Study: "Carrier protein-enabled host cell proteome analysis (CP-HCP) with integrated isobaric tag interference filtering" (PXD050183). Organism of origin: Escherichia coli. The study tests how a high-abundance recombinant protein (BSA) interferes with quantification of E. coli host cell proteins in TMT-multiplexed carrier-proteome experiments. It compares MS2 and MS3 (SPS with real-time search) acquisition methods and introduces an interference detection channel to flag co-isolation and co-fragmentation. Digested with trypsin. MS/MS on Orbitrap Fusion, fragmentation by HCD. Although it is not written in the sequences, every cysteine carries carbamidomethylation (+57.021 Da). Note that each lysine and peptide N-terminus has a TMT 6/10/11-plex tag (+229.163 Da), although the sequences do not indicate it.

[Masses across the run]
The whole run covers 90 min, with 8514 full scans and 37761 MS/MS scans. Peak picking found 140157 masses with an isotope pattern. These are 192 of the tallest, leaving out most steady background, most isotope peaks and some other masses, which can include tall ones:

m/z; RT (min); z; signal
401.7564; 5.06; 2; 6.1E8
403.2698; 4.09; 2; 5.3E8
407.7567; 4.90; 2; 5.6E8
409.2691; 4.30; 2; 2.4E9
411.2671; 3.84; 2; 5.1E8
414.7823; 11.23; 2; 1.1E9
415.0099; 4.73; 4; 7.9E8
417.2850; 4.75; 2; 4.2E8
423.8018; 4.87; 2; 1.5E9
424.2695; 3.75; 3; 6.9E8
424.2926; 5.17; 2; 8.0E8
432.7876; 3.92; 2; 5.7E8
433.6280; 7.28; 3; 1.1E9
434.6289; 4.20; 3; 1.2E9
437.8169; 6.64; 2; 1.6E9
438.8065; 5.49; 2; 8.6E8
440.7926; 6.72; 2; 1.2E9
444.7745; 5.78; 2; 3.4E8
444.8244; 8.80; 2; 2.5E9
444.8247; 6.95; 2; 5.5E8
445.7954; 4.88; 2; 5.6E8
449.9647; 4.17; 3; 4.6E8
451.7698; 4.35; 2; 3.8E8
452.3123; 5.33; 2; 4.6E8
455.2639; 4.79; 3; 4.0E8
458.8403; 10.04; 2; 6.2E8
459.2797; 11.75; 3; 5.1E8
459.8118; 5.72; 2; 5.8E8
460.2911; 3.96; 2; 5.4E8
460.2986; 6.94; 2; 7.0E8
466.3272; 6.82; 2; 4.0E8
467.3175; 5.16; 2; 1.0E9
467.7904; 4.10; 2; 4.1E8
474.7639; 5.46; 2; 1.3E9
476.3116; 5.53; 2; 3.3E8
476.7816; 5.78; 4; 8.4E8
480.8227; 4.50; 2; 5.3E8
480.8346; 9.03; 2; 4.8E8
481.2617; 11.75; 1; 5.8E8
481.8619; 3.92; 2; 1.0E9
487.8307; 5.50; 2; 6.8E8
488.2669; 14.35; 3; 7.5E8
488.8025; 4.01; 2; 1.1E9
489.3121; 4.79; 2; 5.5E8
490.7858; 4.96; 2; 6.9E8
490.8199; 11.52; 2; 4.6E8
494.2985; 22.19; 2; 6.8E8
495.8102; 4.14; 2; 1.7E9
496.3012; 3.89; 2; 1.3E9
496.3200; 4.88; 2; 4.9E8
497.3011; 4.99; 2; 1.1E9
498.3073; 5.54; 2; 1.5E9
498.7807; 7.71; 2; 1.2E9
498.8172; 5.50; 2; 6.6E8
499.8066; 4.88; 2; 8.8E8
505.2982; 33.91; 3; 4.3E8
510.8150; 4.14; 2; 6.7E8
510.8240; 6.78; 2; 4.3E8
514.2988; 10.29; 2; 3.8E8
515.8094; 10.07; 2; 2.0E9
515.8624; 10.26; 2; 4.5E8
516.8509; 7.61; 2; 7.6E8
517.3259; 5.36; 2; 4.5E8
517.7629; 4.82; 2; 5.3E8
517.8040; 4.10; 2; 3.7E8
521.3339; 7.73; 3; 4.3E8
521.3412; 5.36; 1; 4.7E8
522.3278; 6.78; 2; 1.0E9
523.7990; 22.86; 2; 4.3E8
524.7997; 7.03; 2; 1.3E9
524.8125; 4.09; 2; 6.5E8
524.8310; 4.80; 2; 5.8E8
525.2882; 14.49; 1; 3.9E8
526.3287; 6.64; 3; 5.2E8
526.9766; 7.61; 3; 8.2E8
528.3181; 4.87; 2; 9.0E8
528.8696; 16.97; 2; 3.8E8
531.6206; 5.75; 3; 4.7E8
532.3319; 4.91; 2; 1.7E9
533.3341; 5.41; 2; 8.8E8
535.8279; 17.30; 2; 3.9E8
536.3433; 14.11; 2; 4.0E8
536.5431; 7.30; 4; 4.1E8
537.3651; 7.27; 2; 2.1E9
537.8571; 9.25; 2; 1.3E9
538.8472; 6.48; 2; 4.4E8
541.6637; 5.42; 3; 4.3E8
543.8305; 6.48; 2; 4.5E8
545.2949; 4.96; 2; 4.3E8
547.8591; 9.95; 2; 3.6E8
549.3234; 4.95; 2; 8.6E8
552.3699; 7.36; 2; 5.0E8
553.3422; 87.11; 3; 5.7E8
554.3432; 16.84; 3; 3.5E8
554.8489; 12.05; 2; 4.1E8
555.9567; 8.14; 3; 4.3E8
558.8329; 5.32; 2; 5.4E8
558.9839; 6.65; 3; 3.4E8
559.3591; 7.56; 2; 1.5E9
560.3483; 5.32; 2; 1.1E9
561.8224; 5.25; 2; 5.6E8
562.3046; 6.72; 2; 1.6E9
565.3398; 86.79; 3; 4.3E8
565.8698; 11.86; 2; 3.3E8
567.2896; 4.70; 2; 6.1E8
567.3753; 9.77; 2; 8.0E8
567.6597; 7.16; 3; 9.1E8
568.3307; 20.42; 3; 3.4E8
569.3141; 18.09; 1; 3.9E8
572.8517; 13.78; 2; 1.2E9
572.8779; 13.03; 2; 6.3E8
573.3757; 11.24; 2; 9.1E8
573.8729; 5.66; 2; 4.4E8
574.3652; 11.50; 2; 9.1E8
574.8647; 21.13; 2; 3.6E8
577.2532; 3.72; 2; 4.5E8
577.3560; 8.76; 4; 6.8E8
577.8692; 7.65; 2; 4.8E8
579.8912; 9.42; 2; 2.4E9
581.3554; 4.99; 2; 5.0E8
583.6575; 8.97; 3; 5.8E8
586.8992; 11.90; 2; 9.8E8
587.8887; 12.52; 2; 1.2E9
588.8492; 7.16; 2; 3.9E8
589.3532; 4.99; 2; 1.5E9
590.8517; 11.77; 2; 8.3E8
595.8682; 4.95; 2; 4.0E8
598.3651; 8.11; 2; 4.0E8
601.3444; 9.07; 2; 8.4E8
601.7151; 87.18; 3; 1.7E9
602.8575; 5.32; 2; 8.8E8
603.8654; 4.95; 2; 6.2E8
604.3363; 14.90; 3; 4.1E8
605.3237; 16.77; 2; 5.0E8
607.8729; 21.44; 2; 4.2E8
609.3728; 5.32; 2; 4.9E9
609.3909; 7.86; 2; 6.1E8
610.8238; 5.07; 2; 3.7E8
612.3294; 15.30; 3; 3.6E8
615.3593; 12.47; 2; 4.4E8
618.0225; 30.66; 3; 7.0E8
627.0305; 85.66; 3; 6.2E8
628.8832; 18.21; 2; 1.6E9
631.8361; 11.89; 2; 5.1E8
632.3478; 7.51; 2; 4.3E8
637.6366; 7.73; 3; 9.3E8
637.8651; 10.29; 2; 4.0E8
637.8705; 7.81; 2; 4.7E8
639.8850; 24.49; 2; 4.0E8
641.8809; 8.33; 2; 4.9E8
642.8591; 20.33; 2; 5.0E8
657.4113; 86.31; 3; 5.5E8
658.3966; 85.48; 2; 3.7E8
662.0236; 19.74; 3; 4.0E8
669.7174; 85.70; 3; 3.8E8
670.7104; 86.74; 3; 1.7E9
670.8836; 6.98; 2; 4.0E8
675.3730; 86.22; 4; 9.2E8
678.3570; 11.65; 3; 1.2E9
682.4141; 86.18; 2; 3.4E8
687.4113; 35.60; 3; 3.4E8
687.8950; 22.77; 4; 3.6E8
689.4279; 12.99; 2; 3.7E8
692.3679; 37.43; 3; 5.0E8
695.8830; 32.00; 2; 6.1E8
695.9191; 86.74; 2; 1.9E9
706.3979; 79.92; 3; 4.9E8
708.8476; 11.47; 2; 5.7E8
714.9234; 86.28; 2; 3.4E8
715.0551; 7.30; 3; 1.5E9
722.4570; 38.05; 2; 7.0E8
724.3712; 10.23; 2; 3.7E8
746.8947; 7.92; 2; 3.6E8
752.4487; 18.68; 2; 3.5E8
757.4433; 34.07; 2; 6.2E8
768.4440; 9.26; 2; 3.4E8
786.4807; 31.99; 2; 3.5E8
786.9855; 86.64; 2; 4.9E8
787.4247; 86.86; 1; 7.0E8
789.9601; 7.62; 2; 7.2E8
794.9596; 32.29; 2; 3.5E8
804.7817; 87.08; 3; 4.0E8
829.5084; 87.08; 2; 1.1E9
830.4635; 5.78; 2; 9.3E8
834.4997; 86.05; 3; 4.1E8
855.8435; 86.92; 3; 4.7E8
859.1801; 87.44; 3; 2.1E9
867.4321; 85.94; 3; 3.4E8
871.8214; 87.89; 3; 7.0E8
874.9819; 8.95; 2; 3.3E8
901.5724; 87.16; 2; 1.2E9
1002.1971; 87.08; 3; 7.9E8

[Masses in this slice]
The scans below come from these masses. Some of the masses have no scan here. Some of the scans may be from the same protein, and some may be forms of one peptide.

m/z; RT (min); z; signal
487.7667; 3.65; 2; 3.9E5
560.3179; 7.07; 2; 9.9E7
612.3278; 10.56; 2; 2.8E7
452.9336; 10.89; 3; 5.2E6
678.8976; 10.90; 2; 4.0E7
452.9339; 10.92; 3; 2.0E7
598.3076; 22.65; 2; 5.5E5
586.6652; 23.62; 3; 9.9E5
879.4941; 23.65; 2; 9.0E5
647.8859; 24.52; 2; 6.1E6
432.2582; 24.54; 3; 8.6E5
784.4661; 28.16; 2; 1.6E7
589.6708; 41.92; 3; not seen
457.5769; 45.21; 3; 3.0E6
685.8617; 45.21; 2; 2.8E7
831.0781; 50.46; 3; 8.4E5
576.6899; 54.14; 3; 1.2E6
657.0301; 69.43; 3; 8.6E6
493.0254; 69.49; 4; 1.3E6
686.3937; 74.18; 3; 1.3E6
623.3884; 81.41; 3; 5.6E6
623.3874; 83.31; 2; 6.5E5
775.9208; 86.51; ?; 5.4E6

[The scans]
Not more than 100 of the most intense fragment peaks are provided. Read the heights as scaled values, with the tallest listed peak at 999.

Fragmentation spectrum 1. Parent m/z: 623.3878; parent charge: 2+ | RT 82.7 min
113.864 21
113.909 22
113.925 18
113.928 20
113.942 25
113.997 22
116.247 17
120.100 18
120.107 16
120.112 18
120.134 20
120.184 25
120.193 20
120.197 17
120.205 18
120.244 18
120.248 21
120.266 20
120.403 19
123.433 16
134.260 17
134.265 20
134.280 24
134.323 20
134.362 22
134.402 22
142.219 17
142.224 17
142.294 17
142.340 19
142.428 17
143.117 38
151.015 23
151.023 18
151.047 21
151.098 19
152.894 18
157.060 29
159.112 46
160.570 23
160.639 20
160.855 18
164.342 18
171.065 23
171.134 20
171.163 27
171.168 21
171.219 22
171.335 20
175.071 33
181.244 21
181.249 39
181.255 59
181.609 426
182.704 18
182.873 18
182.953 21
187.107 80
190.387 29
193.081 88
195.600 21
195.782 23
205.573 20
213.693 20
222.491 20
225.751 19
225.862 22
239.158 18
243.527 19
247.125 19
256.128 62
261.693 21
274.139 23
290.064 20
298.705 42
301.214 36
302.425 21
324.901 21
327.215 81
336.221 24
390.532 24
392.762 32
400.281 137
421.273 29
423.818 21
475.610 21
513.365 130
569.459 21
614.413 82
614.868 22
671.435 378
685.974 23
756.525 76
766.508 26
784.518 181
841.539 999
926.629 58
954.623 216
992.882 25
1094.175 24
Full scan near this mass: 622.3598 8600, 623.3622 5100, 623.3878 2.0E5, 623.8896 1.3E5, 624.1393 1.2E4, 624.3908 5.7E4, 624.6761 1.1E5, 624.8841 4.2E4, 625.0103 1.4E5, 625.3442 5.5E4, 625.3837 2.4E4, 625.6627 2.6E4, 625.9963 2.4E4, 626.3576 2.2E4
Possible peptides:
1) AVITGLGIVSS (99%)
Source protein: 3-oxoacyl-[acyl-carrier-protein] synthase 1 (fabB, P0A953)
Peaks accounted for:
- b7, 841.539
- b5, 671.435
- b8, 954.623
- b6, 784.518
- b2, 400.281
- b3, 513.365
- y2, 193.081
- b4, 614.413
- VS internal, 187.107
- a6, 756.525
- a8, 926.629
- VS-CO internal, 159.112
- b1, 301.214
- y2-H2O, 175.071
- b6-H2O, 766.508
- y3-H2O, 274.139
- p-NH3^2, 614.868

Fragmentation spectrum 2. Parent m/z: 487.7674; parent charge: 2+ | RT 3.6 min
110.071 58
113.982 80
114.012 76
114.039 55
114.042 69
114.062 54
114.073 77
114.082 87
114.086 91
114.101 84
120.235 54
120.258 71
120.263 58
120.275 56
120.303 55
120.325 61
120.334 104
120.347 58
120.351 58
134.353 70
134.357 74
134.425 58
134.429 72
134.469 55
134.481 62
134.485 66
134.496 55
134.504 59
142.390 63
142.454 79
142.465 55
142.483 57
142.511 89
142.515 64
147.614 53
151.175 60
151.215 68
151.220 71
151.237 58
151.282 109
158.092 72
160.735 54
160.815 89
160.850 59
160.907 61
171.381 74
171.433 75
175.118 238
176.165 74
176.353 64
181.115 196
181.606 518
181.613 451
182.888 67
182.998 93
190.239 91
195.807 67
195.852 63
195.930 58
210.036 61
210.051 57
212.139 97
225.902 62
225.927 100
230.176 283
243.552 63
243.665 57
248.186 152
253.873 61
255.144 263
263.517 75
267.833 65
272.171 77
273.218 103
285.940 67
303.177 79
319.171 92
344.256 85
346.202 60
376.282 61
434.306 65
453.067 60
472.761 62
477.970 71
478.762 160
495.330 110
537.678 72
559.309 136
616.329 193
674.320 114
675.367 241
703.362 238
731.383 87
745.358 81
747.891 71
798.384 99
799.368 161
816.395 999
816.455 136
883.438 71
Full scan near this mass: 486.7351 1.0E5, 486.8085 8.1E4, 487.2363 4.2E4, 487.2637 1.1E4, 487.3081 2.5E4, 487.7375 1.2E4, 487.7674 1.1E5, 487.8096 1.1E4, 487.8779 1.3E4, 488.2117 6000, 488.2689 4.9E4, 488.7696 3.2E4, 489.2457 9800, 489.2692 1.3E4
Possible peptides:
1) AGSGGGSPR (70%)
Source protein: 3-oxoacyl-[acyl-carrier-protein] synthase 1 (fabB, P0A953), if the peptide is right
Peaks accounted for:
- y2-NH3, 255.144
- a7, 675.367
- y1, 175.118
- b7, 703.362
- b6, 616.329
- p-H2O^2, 478.762
- b5, 559.309
- y8, 674.320
- y2, 272.171
- y1-NH3, 158.092

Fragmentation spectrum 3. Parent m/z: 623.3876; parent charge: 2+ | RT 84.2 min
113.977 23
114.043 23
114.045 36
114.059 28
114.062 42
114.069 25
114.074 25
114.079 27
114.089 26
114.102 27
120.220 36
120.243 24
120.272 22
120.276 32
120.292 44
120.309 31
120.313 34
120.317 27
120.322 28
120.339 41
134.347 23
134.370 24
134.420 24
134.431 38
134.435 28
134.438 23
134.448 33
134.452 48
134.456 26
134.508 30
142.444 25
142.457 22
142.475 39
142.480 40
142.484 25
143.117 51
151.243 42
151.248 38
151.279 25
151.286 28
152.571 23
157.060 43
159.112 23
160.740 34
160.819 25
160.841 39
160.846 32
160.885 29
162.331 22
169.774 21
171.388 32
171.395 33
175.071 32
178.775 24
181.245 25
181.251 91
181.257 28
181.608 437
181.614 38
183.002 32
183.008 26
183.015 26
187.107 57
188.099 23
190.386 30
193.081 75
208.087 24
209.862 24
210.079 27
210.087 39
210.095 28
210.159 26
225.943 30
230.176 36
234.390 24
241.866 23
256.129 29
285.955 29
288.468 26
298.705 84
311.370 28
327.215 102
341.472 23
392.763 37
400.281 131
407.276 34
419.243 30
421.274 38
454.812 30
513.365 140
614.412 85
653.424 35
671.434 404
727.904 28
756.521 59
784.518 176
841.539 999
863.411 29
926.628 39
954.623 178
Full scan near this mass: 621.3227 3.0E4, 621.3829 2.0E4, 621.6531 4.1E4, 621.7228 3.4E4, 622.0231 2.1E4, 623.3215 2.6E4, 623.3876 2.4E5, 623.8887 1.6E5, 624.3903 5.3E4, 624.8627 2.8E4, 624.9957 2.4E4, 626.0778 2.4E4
The same precursor as scan 1, but 2 min later. The peaks in common include that scan's b2, b3, b4, b5, b6, b7, b8 and y2.
Possible peptides:
1) AVITGLGIVSS (99%)
Source protein: 3-oxoacyl-[acyl-carrier-protein] synthase 1 (fabB, P0A953)
Peaks accounted for:
- b7, 841.539
- b5, 671.434
- b8, 954.623
- b6, 784.518
- b3, 513.365
- b2, 400.281
- b4, 614.412
- y2, 193.081
- a6, 756.521
- VS internal, 187.107
- a8, 926.628
- b5-H2O, 653.424
- y2-H2O, 175.071
- VS-CO internal, 159.112

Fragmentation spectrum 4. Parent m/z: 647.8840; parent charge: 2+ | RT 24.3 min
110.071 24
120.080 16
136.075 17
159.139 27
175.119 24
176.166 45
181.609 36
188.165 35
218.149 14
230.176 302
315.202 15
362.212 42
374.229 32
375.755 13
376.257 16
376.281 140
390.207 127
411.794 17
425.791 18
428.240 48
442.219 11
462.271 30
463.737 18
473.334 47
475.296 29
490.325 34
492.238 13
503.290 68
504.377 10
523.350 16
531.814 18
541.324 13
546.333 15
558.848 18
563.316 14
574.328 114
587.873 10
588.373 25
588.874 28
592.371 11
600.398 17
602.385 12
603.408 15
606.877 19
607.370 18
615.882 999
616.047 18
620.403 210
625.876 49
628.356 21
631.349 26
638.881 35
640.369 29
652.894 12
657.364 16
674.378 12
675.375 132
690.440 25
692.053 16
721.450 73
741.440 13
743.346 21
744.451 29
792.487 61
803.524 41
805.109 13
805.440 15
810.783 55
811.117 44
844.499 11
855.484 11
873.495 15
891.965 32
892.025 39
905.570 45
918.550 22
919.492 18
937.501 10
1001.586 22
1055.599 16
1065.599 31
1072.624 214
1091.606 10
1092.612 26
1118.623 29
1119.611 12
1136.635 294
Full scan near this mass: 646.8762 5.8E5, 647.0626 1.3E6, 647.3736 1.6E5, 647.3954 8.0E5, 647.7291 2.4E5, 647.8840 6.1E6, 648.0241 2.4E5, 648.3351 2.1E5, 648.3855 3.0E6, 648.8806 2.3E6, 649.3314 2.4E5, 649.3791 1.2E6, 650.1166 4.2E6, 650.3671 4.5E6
Possible peptides:
1) CLATPFK (99%)
Source protein: 3-oxoacyl-[acyl-carrier-protein] synthase 1 (fabB, P0A953)
Peaks accounted for:
- y3, 620.403
- y1, 376.281
- b4, 675.375
- b1, 390.207
- b3, 574.328
- y4, 721.450
- b2, 503.290
- y5, 792.487
- y6, 905.570
- a1, 362.212
- p-H2O^2, 638.881
- a2, 475.296
- b6, 919.492
- y2, 523.350
- b4-H2O, 657.364
- imm F, 120.080
- a3, 546.333

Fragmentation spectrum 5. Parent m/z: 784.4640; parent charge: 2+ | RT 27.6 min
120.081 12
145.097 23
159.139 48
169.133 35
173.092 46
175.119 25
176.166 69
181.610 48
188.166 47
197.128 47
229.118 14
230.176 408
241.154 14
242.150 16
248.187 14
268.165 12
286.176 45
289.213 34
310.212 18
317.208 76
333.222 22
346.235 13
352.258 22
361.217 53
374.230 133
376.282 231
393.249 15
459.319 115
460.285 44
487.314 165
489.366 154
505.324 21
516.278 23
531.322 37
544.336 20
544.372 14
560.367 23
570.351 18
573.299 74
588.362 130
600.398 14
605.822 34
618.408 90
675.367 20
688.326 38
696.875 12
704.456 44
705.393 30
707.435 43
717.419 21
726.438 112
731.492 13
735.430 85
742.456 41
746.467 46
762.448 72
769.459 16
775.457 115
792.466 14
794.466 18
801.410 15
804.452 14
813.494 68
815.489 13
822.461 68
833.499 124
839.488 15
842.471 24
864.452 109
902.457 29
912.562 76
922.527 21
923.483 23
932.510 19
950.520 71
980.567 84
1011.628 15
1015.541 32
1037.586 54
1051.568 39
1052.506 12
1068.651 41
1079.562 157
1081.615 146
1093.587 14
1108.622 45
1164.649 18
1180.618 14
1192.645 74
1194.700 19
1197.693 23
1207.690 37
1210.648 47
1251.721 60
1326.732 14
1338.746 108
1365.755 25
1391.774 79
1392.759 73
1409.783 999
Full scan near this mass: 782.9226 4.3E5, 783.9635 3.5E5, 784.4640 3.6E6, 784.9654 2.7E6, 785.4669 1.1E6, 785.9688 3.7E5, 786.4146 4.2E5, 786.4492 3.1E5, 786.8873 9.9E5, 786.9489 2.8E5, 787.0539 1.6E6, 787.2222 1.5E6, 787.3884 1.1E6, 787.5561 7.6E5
Possible peptides:
1) SGITFSQELK (99%)
Source protein: 3-oxoacyl-[acyl-carrier-protein] synthase 1 (fabB, P0A953)
Peaks accounted for:
- y1, 376.282
- b3, 487.314
- b8, 1079.562
- y2, 489.366
- y7, 1081.615
- b2, 374.230
- b4, 588.362
- y5, 833.499
- p-H2O^2, 775.457
- a3, 459.319
- y3, 618.408
- b5, 735.430
- y6, 980.567
- b1, 317.208
- b9, 1192.645
- b7, 950.520
- b6, 822.461
- y9, 1251.721
- y4, 746.467
- a5, 707.435
- a8, 1051.568
- a1, 289.213
- a4, 560.367
- b5-H2O, 717.419
- a7, 922.527
- b7-H2O, 932.510
- y8, 1194.700
- b4-H2O, 570.351
- a6, 794.466
- a9, 1164.649
- y3-H2O, 600.398
- b6-H2O, 804.452
- y5-H2O, 815.489
- a2, 346.235
- imm F, 120.081

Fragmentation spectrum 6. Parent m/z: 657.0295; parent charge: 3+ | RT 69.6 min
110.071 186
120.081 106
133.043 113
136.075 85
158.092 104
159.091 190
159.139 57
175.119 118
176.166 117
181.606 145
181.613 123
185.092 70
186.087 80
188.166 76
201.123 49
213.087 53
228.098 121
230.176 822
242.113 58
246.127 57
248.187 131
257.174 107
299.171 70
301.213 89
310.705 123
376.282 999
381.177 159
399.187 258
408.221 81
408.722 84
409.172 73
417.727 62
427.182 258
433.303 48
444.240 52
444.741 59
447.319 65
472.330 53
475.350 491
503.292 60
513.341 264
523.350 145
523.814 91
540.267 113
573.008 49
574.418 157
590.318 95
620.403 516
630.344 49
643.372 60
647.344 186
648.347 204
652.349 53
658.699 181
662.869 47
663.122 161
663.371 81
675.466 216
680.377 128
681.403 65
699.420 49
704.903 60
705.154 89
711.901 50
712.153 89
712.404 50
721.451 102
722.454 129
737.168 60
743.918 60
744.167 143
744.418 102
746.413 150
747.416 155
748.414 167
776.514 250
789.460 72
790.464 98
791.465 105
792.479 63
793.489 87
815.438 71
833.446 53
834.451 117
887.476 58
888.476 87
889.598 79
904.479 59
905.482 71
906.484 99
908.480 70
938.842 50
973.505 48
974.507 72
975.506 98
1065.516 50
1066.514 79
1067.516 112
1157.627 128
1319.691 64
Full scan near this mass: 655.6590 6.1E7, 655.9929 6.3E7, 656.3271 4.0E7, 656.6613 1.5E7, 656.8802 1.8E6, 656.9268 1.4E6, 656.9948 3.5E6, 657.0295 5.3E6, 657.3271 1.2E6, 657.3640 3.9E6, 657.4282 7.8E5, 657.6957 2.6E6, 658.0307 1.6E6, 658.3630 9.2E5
Relative to scan 4, this peptide measures about 674.31 Da heavier. The peaks in common include that scan's y1, y2, y3, y4 and y5.
Possible peptides:
1) AMASGVSACLATPFK (99%)
Source protein: 3-oxoacyl-[acyl-carrier-protein] synthase 1 (fabB, P0A953)
Peaks accounted for:
- y1, 376.282
- y3, 620.403
- b5, 647.344
- b6, 746.413
- y2, 523.350
- y3^2, 310.705
- imm C(cam), 133.043
- imm F, 120.081
- y4, 721.451
- b4, 590.318
- b1, 301.213
- b7-H2O, 815.438
- y5, 792.479
- b3, 503.292
- b8, 904.479
- b7, 833.446

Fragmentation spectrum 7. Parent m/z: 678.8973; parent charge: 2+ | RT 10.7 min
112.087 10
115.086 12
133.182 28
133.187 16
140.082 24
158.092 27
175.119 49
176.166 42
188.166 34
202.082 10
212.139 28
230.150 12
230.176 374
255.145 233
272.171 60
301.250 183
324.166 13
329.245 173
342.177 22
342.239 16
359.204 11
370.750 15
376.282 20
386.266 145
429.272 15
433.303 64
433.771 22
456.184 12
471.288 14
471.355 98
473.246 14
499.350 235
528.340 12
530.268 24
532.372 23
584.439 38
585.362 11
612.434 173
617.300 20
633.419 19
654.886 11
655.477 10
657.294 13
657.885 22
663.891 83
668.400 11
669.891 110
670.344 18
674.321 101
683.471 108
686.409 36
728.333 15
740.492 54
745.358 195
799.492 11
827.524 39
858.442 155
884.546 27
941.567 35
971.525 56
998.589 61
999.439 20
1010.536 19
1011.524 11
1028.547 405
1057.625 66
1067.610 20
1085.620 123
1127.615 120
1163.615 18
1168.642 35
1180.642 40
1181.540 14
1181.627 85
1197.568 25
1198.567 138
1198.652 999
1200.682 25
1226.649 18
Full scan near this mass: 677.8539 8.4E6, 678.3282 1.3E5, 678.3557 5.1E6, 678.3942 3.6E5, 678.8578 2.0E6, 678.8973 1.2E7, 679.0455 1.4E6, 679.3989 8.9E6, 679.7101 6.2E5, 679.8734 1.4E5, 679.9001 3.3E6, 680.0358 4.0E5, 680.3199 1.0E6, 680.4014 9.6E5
Possible peptides:
1) VGLIAGSGGGSPR (99%)
Source protein: 3-oxoacyl-[acyl-carrier-protein] synthase 1 (fabB, P0A953)
Peaks accounted for:
- y12, 1028.547
- b3, 499.350
- y2-NH3, 255.145
- y9, 745.358
- b1, 329.245
- b4, 612.434
- y10, 858.442
- b2, 386.266
- b11, 1085.620
- p-H2O^2, 669.891
- b5, 683.471
- y8, 674.321
- a3, 471.355
- a11, 1057.625
- b10, 998.589
- y2, 272.171
- y11, 971.525
- b6, 740.492
- y1, 175.119
- b7, 827.524
- b9, 941.567
- b8, 884.546
- y1-NH3, 158.092
- y6, 530.268
- y3-NH3, 342.177
- b11-H2O, 1067.610
- y7, 617.300
- y12-H2O, 1010.536
- y9-NH3, 728.333
- y5, 473.246
- y8-NH3, 657.294
- y12-NH3, 1011.524
- y3, 359.204
- GSG internal, 202.082
- a5, 655.477
- imm R-NH3, 112.087

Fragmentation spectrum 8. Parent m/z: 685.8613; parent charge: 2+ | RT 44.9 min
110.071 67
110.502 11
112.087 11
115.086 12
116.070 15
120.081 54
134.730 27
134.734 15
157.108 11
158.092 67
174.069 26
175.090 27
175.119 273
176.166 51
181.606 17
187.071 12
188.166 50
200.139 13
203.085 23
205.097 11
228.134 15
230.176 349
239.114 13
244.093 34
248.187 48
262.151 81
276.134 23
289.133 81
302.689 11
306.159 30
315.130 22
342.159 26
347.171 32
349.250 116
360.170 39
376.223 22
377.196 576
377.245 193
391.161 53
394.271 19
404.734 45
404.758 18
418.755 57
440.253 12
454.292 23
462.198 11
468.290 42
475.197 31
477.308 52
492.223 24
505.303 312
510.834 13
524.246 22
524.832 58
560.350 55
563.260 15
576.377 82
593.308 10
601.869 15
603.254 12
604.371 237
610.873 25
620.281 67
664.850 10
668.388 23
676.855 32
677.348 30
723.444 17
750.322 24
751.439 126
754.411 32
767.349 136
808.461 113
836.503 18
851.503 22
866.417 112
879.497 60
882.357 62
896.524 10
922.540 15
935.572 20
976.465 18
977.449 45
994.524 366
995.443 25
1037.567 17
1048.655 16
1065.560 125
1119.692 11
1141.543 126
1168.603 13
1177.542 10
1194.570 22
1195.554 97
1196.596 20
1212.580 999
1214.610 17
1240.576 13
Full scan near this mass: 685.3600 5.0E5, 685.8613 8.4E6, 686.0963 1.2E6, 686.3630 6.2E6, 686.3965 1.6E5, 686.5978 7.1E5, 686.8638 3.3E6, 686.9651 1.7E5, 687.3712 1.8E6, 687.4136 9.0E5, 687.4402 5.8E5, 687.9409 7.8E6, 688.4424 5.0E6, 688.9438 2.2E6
Possible peptides:
1) FQVFGADAMR (99%)
Source protein: 3-oxoacyl-[acyl-carrier-protein] synthase 1 (fabB, P0A953)
Peaks accounted for:
- y3, 377.196
- b7, 994.524
- y1, 175.119
- b3, 604.371
- y7, 767.349
- b4, 751.439
- b8, 1065.560
- b5, 808.461
- y8, 866.417
- y2-NH3, 289.133
- y6, 620.281
- y1-NH3, 158.092
- b6, 879.497
- imm F, 120.081
- FGAD internal, 391.161
- y9-NH3, 977.449
- y3-NH3, 360.170
- GAD internal, 244.093
- p-H2O^2, 676.855
- y4-NH3, 475.197
- p-NH3^2, 677.348
- y2, 306.159
- AM-CO internal, 175.090
- y7-NH3, 750.322
- y4, 492.223
- AM internal, 203.085
- FGA internal, 276.134
- GADA internal, 315.130
- a6, 851.503
- b9, 1196.596
- y9-H2O, 976.465
- a8, 1037.567
- QV internal, 228.134
- y5, 563.260
- a9, 1168.603
- QV-CO internal, 200.139
- y6-NH3, 603.254
- AD internal, 187.071
- imm R-NH3, 112.087
- FG internal, 205.097
- y1-H2O, 157.108

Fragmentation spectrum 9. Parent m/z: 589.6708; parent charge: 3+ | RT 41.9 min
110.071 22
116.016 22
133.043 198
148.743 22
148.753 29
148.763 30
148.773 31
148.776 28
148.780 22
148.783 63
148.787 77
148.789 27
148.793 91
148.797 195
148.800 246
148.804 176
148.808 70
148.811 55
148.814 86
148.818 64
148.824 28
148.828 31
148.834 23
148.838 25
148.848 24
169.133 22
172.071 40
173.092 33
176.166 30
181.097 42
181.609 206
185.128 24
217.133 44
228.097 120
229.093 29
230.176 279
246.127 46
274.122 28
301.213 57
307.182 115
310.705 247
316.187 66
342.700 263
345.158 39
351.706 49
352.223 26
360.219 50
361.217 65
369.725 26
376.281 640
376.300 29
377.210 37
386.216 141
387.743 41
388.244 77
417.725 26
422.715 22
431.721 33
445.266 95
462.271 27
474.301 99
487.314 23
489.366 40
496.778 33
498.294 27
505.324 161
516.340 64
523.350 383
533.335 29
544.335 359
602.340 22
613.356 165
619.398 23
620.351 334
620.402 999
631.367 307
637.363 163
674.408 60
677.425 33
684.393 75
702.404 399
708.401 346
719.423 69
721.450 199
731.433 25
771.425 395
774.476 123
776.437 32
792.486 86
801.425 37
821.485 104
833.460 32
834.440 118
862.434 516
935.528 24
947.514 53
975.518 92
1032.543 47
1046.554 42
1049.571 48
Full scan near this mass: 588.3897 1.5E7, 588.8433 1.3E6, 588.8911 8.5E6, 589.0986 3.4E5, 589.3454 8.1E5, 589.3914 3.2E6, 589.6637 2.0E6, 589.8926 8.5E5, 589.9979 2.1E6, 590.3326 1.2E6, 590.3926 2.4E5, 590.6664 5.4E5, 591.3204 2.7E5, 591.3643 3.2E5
Against scan 6, this peptide measures about 202.08 Da lighter. Shared peaks include that scan's b1, y1, y2, y3, y3^2, y4 and y5. Shifted by that mass: scan 6's b4 to 388.244 (b2 here), b5 to 445.266 (b3 here), b6 to 544.335 (b4 here), b7 to 631.367 (b5 here), b8 to 702.404 (b6 here).
Possible peptides:
1) ASGVSACLATPFK (99%)
Source protein: 3-oxoacyl-[acyl-carrier-protein] synthase 1 (fabB, P0A953)
Peaks accounted for:
- y3, 620.402
- y1, 376.281
- b7, 862.434
- b6, 702.404
- y2, 523.350
- b4, 544.335
- b5, 631.367
- y3^2, 310.705
- y4, 721.450
- imm C(cam), 133.043
- b5-H2O, 613.356
- y5-H2O, 774.476
- a7, 834.440
- b3, 445.266
- b8, 975.518
- y5, 792.486
- b2, 388.244
- b6-H2O, 684.393
- a4, 516.340
- a6, 674.408
- b1, 301.213
- b9, 1046.554
- y5-H2O^2, 387.743
- AT internal, 173.092
- y4-H2O^2, 352.223

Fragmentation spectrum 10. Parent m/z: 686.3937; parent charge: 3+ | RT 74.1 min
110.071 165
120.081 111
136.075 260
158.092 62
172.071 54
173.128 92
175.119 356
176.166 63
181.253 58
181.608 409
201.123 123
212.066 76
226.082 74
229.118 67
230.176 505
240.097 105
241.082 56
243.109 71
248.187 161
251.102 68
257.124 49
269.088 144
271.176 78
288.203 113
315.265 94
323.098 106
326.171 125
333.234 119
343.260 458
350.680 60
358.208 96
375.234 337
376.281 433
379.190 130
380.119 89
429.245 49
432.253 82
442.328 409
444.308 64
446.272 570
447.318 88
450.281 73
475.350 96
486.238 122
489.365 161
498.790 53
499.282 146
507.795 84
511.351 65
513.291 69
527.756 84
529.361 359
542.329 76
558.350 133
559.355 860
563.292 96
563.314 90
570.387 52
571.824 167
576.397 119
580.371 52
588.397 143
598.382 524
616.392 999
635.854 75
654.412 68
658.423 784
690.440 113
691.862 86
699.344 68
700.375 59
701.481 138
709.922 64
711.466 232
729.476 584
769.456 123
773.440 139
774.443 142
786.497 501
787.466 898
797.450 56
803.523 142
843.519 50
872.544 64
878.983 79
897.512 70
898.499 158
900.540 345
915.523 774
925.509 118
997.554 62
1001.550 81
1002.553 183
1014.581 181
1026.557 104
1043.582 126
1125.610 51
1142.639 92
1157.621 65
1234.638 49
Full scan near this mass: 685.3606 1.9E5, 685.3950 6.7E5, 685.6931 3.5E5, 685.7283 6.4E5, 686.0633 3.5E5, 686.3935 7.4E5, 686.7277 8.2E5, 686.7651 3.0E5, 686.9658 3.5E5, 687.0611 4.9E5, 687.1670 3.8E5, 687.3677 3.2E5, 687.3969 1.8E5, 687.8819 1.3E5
Possible peptides:
1) IVSSIGNNQQEVLASLR (99%)
Source protein: 3-oxoacyl-[acyl-carrier-protein] synthase 1 (fabB, P0A953)
Peaks accounted for:
- b4, 616.392
- y7, 787.466
- y5, 559.355
- y6, 658.423
- y8, 915.523
- b5, 729.476
- y4, 446.272
- b4-H2O, 598.382
- b6, 786.497
- b1, 343.260
- b2, 442.328
- b3, 529.361
- y1, 175.119
- b7, 900.540
- y3, 375.234
- b5-H2O, 711.466
- b8, 1014.581
- y8-NH3, 898.499
- y9, 1043.582
- y7-H2O, 769.456
- SI internal, 201.123
- y2, 288.203
- y9-NH3, 1026.557
- y3-NH3, 358.208
- a1, 315.265
- SI-CO internal, 173.128
- b9, 1142.639
- y2-NH3, 271.176
- y5-NH3, 542.329
- NQ internal, 243.109
- y8-H2O, 897.512
- y9-H2O^2, 513.291
- EV internal, 229.118
- b3-H2O, 511.351
- y10, 1157.621
- a7, 872.544
- y1-NH3, 158.092
- b8-NH3, 997.554
- GN internal, 172.071
- b9-NH3, 1125.610
- QQ internal, 257.124
- y4-NH3, 429.245

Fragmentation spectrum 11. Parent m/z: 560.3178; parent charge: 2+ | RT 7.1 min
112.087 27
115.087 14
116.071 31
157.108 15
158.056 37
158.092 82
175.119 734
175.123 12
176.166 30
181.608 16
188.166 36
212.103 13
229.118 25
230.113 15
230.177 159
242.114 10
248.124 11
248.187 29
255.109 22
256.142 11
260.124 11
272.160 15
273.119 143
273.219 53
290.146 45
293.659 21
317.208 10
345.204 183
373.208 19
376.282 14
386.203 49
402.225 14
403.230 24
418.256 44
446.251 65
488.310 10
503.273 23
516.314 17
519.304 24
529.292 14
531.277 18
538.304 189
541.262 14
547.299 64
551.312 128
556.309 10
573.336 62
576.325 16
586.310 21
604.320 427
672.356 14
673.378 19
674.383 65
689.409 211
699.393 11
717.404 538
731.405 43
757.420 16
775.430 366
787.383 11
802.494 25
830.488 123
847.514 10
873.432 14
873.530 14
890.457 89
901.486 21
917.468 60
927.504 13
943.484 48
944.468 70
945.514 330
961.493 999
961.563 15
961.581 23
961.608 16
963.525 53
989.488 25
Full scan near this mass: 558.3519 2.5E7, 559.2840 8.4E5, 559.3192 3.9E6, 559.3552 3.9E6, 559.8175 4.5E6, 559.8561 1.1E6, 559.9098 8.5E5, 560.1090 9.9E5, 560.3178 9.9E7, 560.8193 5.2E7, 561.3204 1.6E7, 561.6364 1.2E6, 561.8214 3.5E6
Possible peptides:
1) DTTGLIDR (99%)
Source protein: 3-oxoacyl-[acyl-carrier-protein] synthase 1 (fabB, P0A953)
Peaks accounted for:
- y1, 175.119
- b5, 717.404
- b4, 604.320
- y7, 775.430
- b7, 945.514
- a5, 689.409
- b1, 345.204
- y2-NH3, 273.119
- p-H2O^2, 551.312
- b6, 830.488
- y1-NH3, 158.092
- b2, 446.251
- y6, 674.383
- b3, 547.299
- y5, 573.336
- y3-NH3, 386.203
- y2, 290.146
- a2, 418.256
- imm R-NH3, 112.087
- ID internal, 229.118
- a6, 802.494
- y3, 403.230
- a3, 519.304
- b4-H2O, 586.310
- TTGL internal, 373.208
- y4, 516.314
- y7-H2O, 757.420
- TGL internal, 272.160
- y1-H2O, 157.108
- b3-H2O, 529.292
- b7-H2O, 927.504
- TTG internal, 260.124
- b5-H2O, 699.393
- TTG-H2O internal, 242.114
- y5-NH3, 556.309
- a1, 317.208

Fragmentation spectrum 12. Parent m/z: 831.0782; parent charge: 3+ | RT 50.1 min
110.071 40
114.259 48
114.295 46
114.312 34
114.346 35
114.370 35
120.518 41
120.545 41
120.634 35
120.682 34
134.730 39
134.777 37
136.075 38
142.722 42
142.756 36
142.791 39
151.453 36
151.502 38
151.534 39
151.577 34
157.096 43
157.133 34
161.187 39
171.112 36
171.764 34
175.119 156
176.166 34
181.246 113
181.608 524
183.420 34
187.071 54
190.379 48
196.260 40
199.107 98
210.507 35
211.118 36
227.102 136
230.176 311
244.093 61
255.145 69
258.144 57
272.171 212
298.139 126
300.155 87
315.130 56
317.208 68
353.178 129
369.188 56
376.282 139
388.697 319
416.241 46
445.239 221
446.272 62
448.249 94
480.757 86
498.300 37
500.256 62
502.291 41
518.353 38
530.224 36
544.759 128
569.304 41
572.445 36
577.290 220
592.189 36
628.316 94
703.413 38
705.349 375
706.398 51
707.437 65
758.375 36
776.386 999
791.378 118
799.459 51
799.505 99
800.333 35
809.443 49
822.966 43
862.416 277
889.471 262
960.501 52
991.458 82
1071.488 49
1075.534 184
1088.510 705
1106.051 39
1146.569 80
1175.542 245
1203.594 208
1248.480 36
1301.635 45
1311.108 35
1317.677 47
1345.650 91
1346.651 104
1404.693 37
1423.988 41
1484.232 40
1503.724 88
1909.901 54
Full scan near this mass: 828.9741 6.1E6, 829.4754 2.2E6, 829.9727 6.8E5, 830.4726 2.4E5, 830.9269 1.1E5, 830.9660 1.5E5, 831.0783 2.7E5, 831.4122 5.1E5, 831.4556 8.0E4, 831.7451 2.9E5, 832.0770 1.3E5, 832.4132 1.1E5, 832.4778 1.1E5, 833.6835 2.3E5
Possible peptides:
1) SMEQAIADAGLSPEAYQNNPR (99%)
Source protein: 3-oxoacyl-[acyl-carrier-protein] synthase 1 (fabB, P0A953)
Peaks accounted for:
- b5, 776.386
- y9, 1088.510
- b4, 705.349
- y7, 862.416
- b6, 889.471
- y10, 1175.542
- b3, 577.290
- y2, 272.171
- b10, 1203.594
- b8, 1075.534
- y1, 175.119
- PE internal, 227.102
- y9^2, 544.759
- PEA internal, 298.139
- y6, 791.378
- y12 isotope, 1346.651
- PE-CO internal, 199.107
- y5, 628.316
- b2, 448.249
- y12, 1345.650
- IAD internal, 300.155
- y8, 991.458
- b9, 1146.569
- y2-NH3, 255.145
- y4, 500.256
- DAG internal, 244.093
- GLS internal, 258.144
- y3-NH3, 369.188
- ADAG internal, 315.130
- AD internal, 187.071
- b7, 960.501
- y9-NH3, 1071.488
- imm Y, 136.075
- b5-H2O, 758.375
- GL internal, 171.112

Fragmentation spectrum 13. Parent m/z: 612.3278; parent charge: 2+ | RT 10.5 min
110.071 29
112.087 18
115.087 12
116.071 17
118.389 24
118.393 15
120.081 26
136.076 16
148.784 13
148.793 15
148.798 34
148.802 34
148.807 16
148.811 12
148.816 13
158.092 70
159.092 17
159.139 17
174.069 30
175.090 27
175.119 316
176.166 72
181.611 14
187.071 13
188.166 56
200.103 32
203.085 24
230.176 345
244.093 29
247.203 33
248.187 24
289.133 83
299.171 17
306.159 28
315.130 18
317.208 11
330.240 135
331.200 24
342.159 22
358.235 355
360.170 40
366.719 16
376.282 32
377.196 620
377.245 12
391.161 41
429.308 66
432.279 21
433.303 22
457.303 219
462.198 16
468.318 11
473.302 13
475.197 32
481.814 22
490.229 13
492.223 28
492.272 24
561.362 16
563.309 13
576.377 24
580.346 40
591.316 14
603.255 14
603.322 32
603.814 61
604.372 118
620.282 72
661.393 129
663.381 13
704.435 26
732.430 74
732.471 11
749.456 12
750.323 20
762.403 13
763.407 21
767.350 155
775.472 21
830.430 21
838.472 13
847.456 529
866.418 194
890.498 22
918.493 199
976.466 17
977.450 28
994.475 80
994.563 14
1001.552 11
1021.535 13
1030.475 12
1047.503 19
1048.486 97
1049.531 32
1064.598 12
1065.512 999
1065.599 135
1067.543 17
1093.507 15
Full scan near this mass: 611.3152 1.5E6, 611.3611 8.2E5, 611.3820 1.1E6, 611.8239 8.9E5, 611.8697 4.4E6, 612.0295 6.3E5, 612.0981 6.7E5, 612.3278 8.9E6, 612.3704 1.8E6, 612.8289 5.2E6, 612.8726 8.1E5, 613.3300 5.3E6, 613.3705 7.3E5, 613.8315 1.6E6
Against scan 8, this peptide measures about 147.07 Da lighter. The peaks in common include that scan's y1, y2, y3, y4, y6, y7 and y8. Shifted by that mass: that scan's b3 to 457.303 (b2 here), b4 to 604.372 (b3 here), b5 to 661.393 (b4 here), b6 to 732.430 (b5 here), b7 to 847.456 (b6 here).
Possible peptides:
1) QVFGADAMR (99%)
Source protein: 3-oxoacyl-[acyl-carrier-protein] synthase 1 (fabB, P0A953)
Peaks accounted for:
- y3, 377.196
- b6, 847.456
- b1, 358.235
- y1, 175.119
- b2, 457.303
- b7, 918.493
- y8, 866.418
- y7, 767.350
- a1, 330.240
- b4, 661.393
- b3, 604.372
- y2-NH3, 289.133
- b5, 732.430
- y6, 620.282
- y1-NH3, 158.092
- a2, 429.308
- p-NH3^2, 603.814
- FGAD internal, 391.161
- y3-NH3, 360.170
- b8, 1049.531
- p-H2O^2, 603.322
- y4-NH3, 475.197
- GAD internal, 244.093
- y2, 306.159
- y4, 492.223
- AM-CO internal, 175.090
- a5, 704.435
- imm F, 120.081
- AM internal, 203.085
- a3, 576.377
- a7, 890.498
- b6-NH3, 830.430
- y7-NH3, 750.323
- imm R-NH3, 112.087
- GADA internal, 315.130
- y6-NH3, 603.255
- AD internal, 187.071
- a8, 1021.535

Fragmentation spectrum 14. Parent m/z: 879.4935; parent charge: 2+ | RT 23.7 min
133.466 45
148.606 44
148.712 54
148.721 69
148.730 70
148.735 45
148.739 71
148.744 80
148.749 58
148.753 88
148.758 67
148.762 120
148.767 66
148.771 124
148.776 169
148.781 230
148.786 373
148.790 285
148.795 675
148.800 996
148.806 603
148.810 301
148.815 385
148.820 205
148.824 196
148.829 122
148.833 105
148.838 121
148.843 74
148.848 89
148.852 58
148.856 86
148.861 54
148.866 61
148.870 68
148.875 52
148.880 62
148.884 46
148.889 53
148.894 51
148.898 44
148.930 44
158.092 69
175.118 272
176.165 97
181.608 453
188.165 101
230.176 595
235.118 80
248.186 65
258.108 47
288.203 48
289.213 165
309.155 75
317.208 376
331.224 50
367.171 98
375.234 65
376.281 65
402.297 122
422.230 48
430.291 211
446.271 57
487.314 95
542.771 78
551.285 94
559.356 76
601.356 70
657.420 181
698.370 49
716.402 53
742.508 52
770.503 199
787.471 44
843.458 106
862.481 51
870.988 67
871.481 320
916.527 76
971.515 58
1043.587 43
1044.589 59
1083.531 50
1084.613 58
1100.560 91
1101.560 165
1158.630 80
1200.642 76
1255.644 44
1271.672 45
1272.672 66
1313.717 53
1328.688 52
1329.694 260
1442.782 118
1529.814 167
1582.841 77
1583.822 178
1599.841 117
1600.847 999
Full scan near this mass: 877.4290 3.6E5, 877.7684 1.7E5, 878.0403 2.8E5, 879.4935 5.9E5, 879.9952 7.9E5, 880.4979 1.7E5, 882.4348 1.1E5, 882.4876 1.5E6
Compared with scan 10, the neutral mass is about 299.19 Da lighter. The peaks in common include scan 10's y1, y2, y3, y4, y5, y7 and y9. Moved by the same mass: scan 10's b4 to 317.208 (b1 here), b5 to 430.291 (b2 here), b6 to 487.314 (b3 here), b7 to 601.356 (b4 here), b9 to 843.458 (b6 here).
Possible peptides:
1) SIGNNQQEVLASLR (90%)
Source protein: 3-oxoacyl-[acyl-carrier-protein] synthase 1 (fabB, P0A953)
Peaks accounted for:
- b1, 317.208
- y1, 175.118
- b2, 430.291
- a2, 402.297
- b6, 843.458
- b3, 487.314
- b8, 1100.560
- y5, 559.356
- b4, 601.356
- y1-NH3, 158.092
- p-NH3^2, 870.988
- y11 isotope, 1272.672
- y3, 375.234
- b7, 971.515
- y4, 446.271
- y12, 1328.688
- b8-NH3, 1083.531
- b5-NH3, 698.370
- y2, 288.203
- y11, 1271.672
- y7, 787.471
- y9, 1043.587

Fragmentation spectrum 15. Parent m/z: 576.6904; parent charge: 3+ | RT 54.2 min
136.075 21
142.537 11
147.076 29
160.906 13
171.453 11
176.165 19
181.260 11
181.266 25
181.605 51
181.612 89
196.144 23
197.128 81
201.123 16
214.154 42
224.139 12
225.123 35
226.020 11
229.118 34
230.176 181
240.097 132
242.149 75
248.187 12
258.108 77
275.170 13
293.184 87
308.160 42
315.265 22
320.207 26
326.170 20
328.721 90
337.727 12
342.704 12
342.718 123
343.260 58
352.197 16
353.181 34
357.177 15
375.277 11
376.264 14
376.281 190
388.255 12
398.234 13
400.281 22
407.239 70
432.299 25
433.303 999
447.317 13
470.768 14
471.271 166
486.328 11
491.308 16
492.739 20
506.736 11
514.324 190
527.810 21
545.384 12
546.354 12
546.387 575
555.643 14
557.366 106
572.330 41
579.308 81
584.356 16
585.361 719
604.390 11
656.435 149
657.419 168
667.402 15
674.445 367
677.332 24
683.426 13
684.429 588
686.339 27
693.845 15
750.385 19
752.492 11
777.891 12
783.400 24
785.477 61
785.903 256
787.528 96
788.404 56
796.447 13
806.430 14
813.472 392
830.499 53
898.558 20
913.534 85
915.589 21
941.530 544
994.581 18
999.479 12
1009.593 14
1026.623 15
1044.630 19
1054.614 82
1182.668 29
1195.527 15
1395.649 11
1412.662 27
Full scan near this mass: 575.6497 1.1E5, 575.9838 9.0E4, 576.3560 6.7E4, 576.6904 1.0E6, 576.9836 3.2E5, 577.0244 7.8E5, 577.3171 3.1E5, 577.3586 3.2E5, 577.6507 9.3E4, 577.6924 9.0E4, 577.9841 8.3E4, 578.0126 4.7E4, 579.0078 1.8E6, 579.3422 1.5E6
Possible peptides:
1) IGNAVEQIQLGK (99%)
Source protein: 3-oxoacyl-[acyl-carrier-protein] synthase 1 (fabB, P0A953)
Peaks accounted for:
- y2, 433.303
- b4, 585.361
- b5, 684.429
- y3, 546.387
- b7, 941.530
- b6, 813.472
- y4, 674.445
- b3, 514.324
- y1, 376.281
- y4-NH3, 657.419
- y4-H2O, 656.435
- EQ-H2O internal, 240.097
- a4, 557.366
- y5, 787.528
- a7, 913.534
- b8, 1054.614
- EQ internal, 258.108
- QI internal, 242.149
- a6, 785.477
- b1, 343.260
- QI-CO internal, 214.154
- VE internal, 229.118
- b9, 1182.668
- b2, 400.281
- a1, 315.265
- y6, 915.589
- y6-NH3, 898.558
- y7, 1044.630
- VE-CO internal, 201.123
- y7-H2O, 1026.623
- VEQ internal, 357.177
- b5-NH3, 667.402
- b6-NH3, 796.447
- y4^2, 337.727
- a3, 486.328

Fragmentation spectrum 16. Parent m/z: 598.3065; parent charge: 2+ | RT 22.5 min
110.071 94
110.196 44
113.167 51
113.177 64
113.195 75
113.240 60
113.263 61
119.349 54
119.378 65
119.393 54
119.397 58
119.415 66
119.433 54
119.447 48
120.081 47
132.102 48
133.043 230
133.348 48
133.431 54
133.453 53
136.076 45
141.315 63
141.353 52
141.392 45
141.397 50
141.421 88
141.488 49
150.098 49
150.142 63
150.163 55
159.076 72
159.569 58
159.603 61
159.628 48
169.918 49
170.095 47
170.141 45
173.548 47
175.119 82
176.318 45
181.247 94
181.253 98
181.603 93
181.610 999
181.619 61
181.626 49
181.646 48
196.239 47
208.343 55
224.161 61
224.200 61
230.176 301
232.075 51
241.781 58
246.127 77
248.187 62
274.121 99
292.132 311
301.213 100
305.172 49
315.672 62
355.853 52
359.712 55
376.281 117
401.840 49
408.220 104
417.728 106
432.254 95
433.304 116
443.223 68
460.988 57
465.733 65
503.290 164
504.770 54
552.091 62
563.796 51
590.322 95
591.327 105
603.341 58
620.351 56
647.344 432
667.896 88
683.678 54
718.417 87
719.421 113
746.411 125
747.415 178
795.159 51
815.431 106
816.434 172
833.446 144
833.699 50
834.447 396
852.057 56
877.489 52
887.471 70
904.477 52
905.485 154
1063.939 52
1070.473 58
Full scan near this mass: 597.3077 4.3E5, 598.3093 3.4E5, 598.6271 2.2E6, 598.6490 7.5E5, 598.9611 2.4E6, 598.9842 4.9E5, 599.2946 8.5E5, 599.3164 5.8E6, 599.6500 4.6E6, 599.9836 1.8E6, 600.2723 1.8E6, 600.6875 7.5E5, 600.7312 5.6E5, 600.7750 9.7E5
Against scan 6, the neutral mass is about 773.47 Da lighter. The peaks in common include that scan's b1, b3, b4, b5, b6, b7 and b8.
Possible peptides:
1) AMASGVSACL (99%)
Source protein: 3-oxoacyl-[acyl-carrier-protein] synthase 1 (fabB, P0A953)
Peaks accounted for:
- b5, 647.344
- y2, 292.132
- imm C(cam), 133.043
- b3, 503.290
- b7, 833.446
- b6, 746.411
- b7-H2O, 815.431
- b1, 301.213
- b2, 432.254
- b4, 590.322
- a6, 718.417
- b8, 904.477
- y1, 132.102

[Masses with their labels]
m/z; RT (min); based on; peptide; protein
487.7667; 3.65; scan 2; AGSGGGSPR (uncertain); fabB, if the peptide is right
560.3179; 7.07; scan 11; DTTGLIDR; fabB
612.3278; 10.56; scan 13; QVFGADAMR; fabB
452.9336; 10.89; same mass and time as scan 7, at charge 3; VGLIAGSGGGSPR; fabB
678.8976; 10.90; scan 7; VGLIAGSGGGSPR; fabB
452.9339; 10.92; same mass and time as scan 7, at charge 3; VGLIAGSGGGSPR; fabB
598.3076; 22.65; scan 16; AMASGVSACL; fabB
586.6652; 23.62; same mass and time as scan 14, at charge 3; SIGNNQQEVLASLR; fabB
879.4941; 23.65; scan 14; SIGNNQQEVLASLR; fabB
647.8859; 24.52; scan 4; CLATPFK; fabB
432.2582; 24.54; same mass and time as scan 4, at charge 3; CLATPFK; fabB
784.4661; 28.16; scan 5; SGITFSQELK; fabB
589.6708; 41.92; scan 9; ASGVSACLATPFK; fabB
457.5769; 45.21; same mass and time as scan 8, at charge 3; FQVFGADAMR; fabB
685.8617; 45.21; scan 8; FQVFGADAMR; fabB
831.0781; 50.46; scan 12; SMEQAIADAGLSPEAYQNNPR; fabB
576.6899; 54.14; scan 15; IGNAVEQIQLGK; fabB
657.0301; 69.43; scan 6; AMASGVSACLATPFK; fabB
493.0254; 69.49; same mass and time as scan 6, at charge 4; AMASGVSACLATPFK; fabB
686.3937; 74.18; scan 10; IVSSIGNNQQEVLASLR; fabB
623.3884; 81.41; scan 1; AVITGLGIVSS; fabB
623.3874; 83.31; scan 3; AVITGLGIVSS; fabB
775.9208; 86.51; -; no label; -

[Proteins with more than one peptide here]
- Scans 1, 3, 4, 5, 6, 7, 8, 9, 10, 11, 12, 13, 14, 15 and 16: 14 peptides of 3-oxoacyl-[acyl-carrier-protein] synthase 1 (fabB, P0A953). These scans cover residues 4-27, 31-40, 55-62, 78-121, 137-151 and 170-181 of its 406 residues. Scan 2 may belong here too.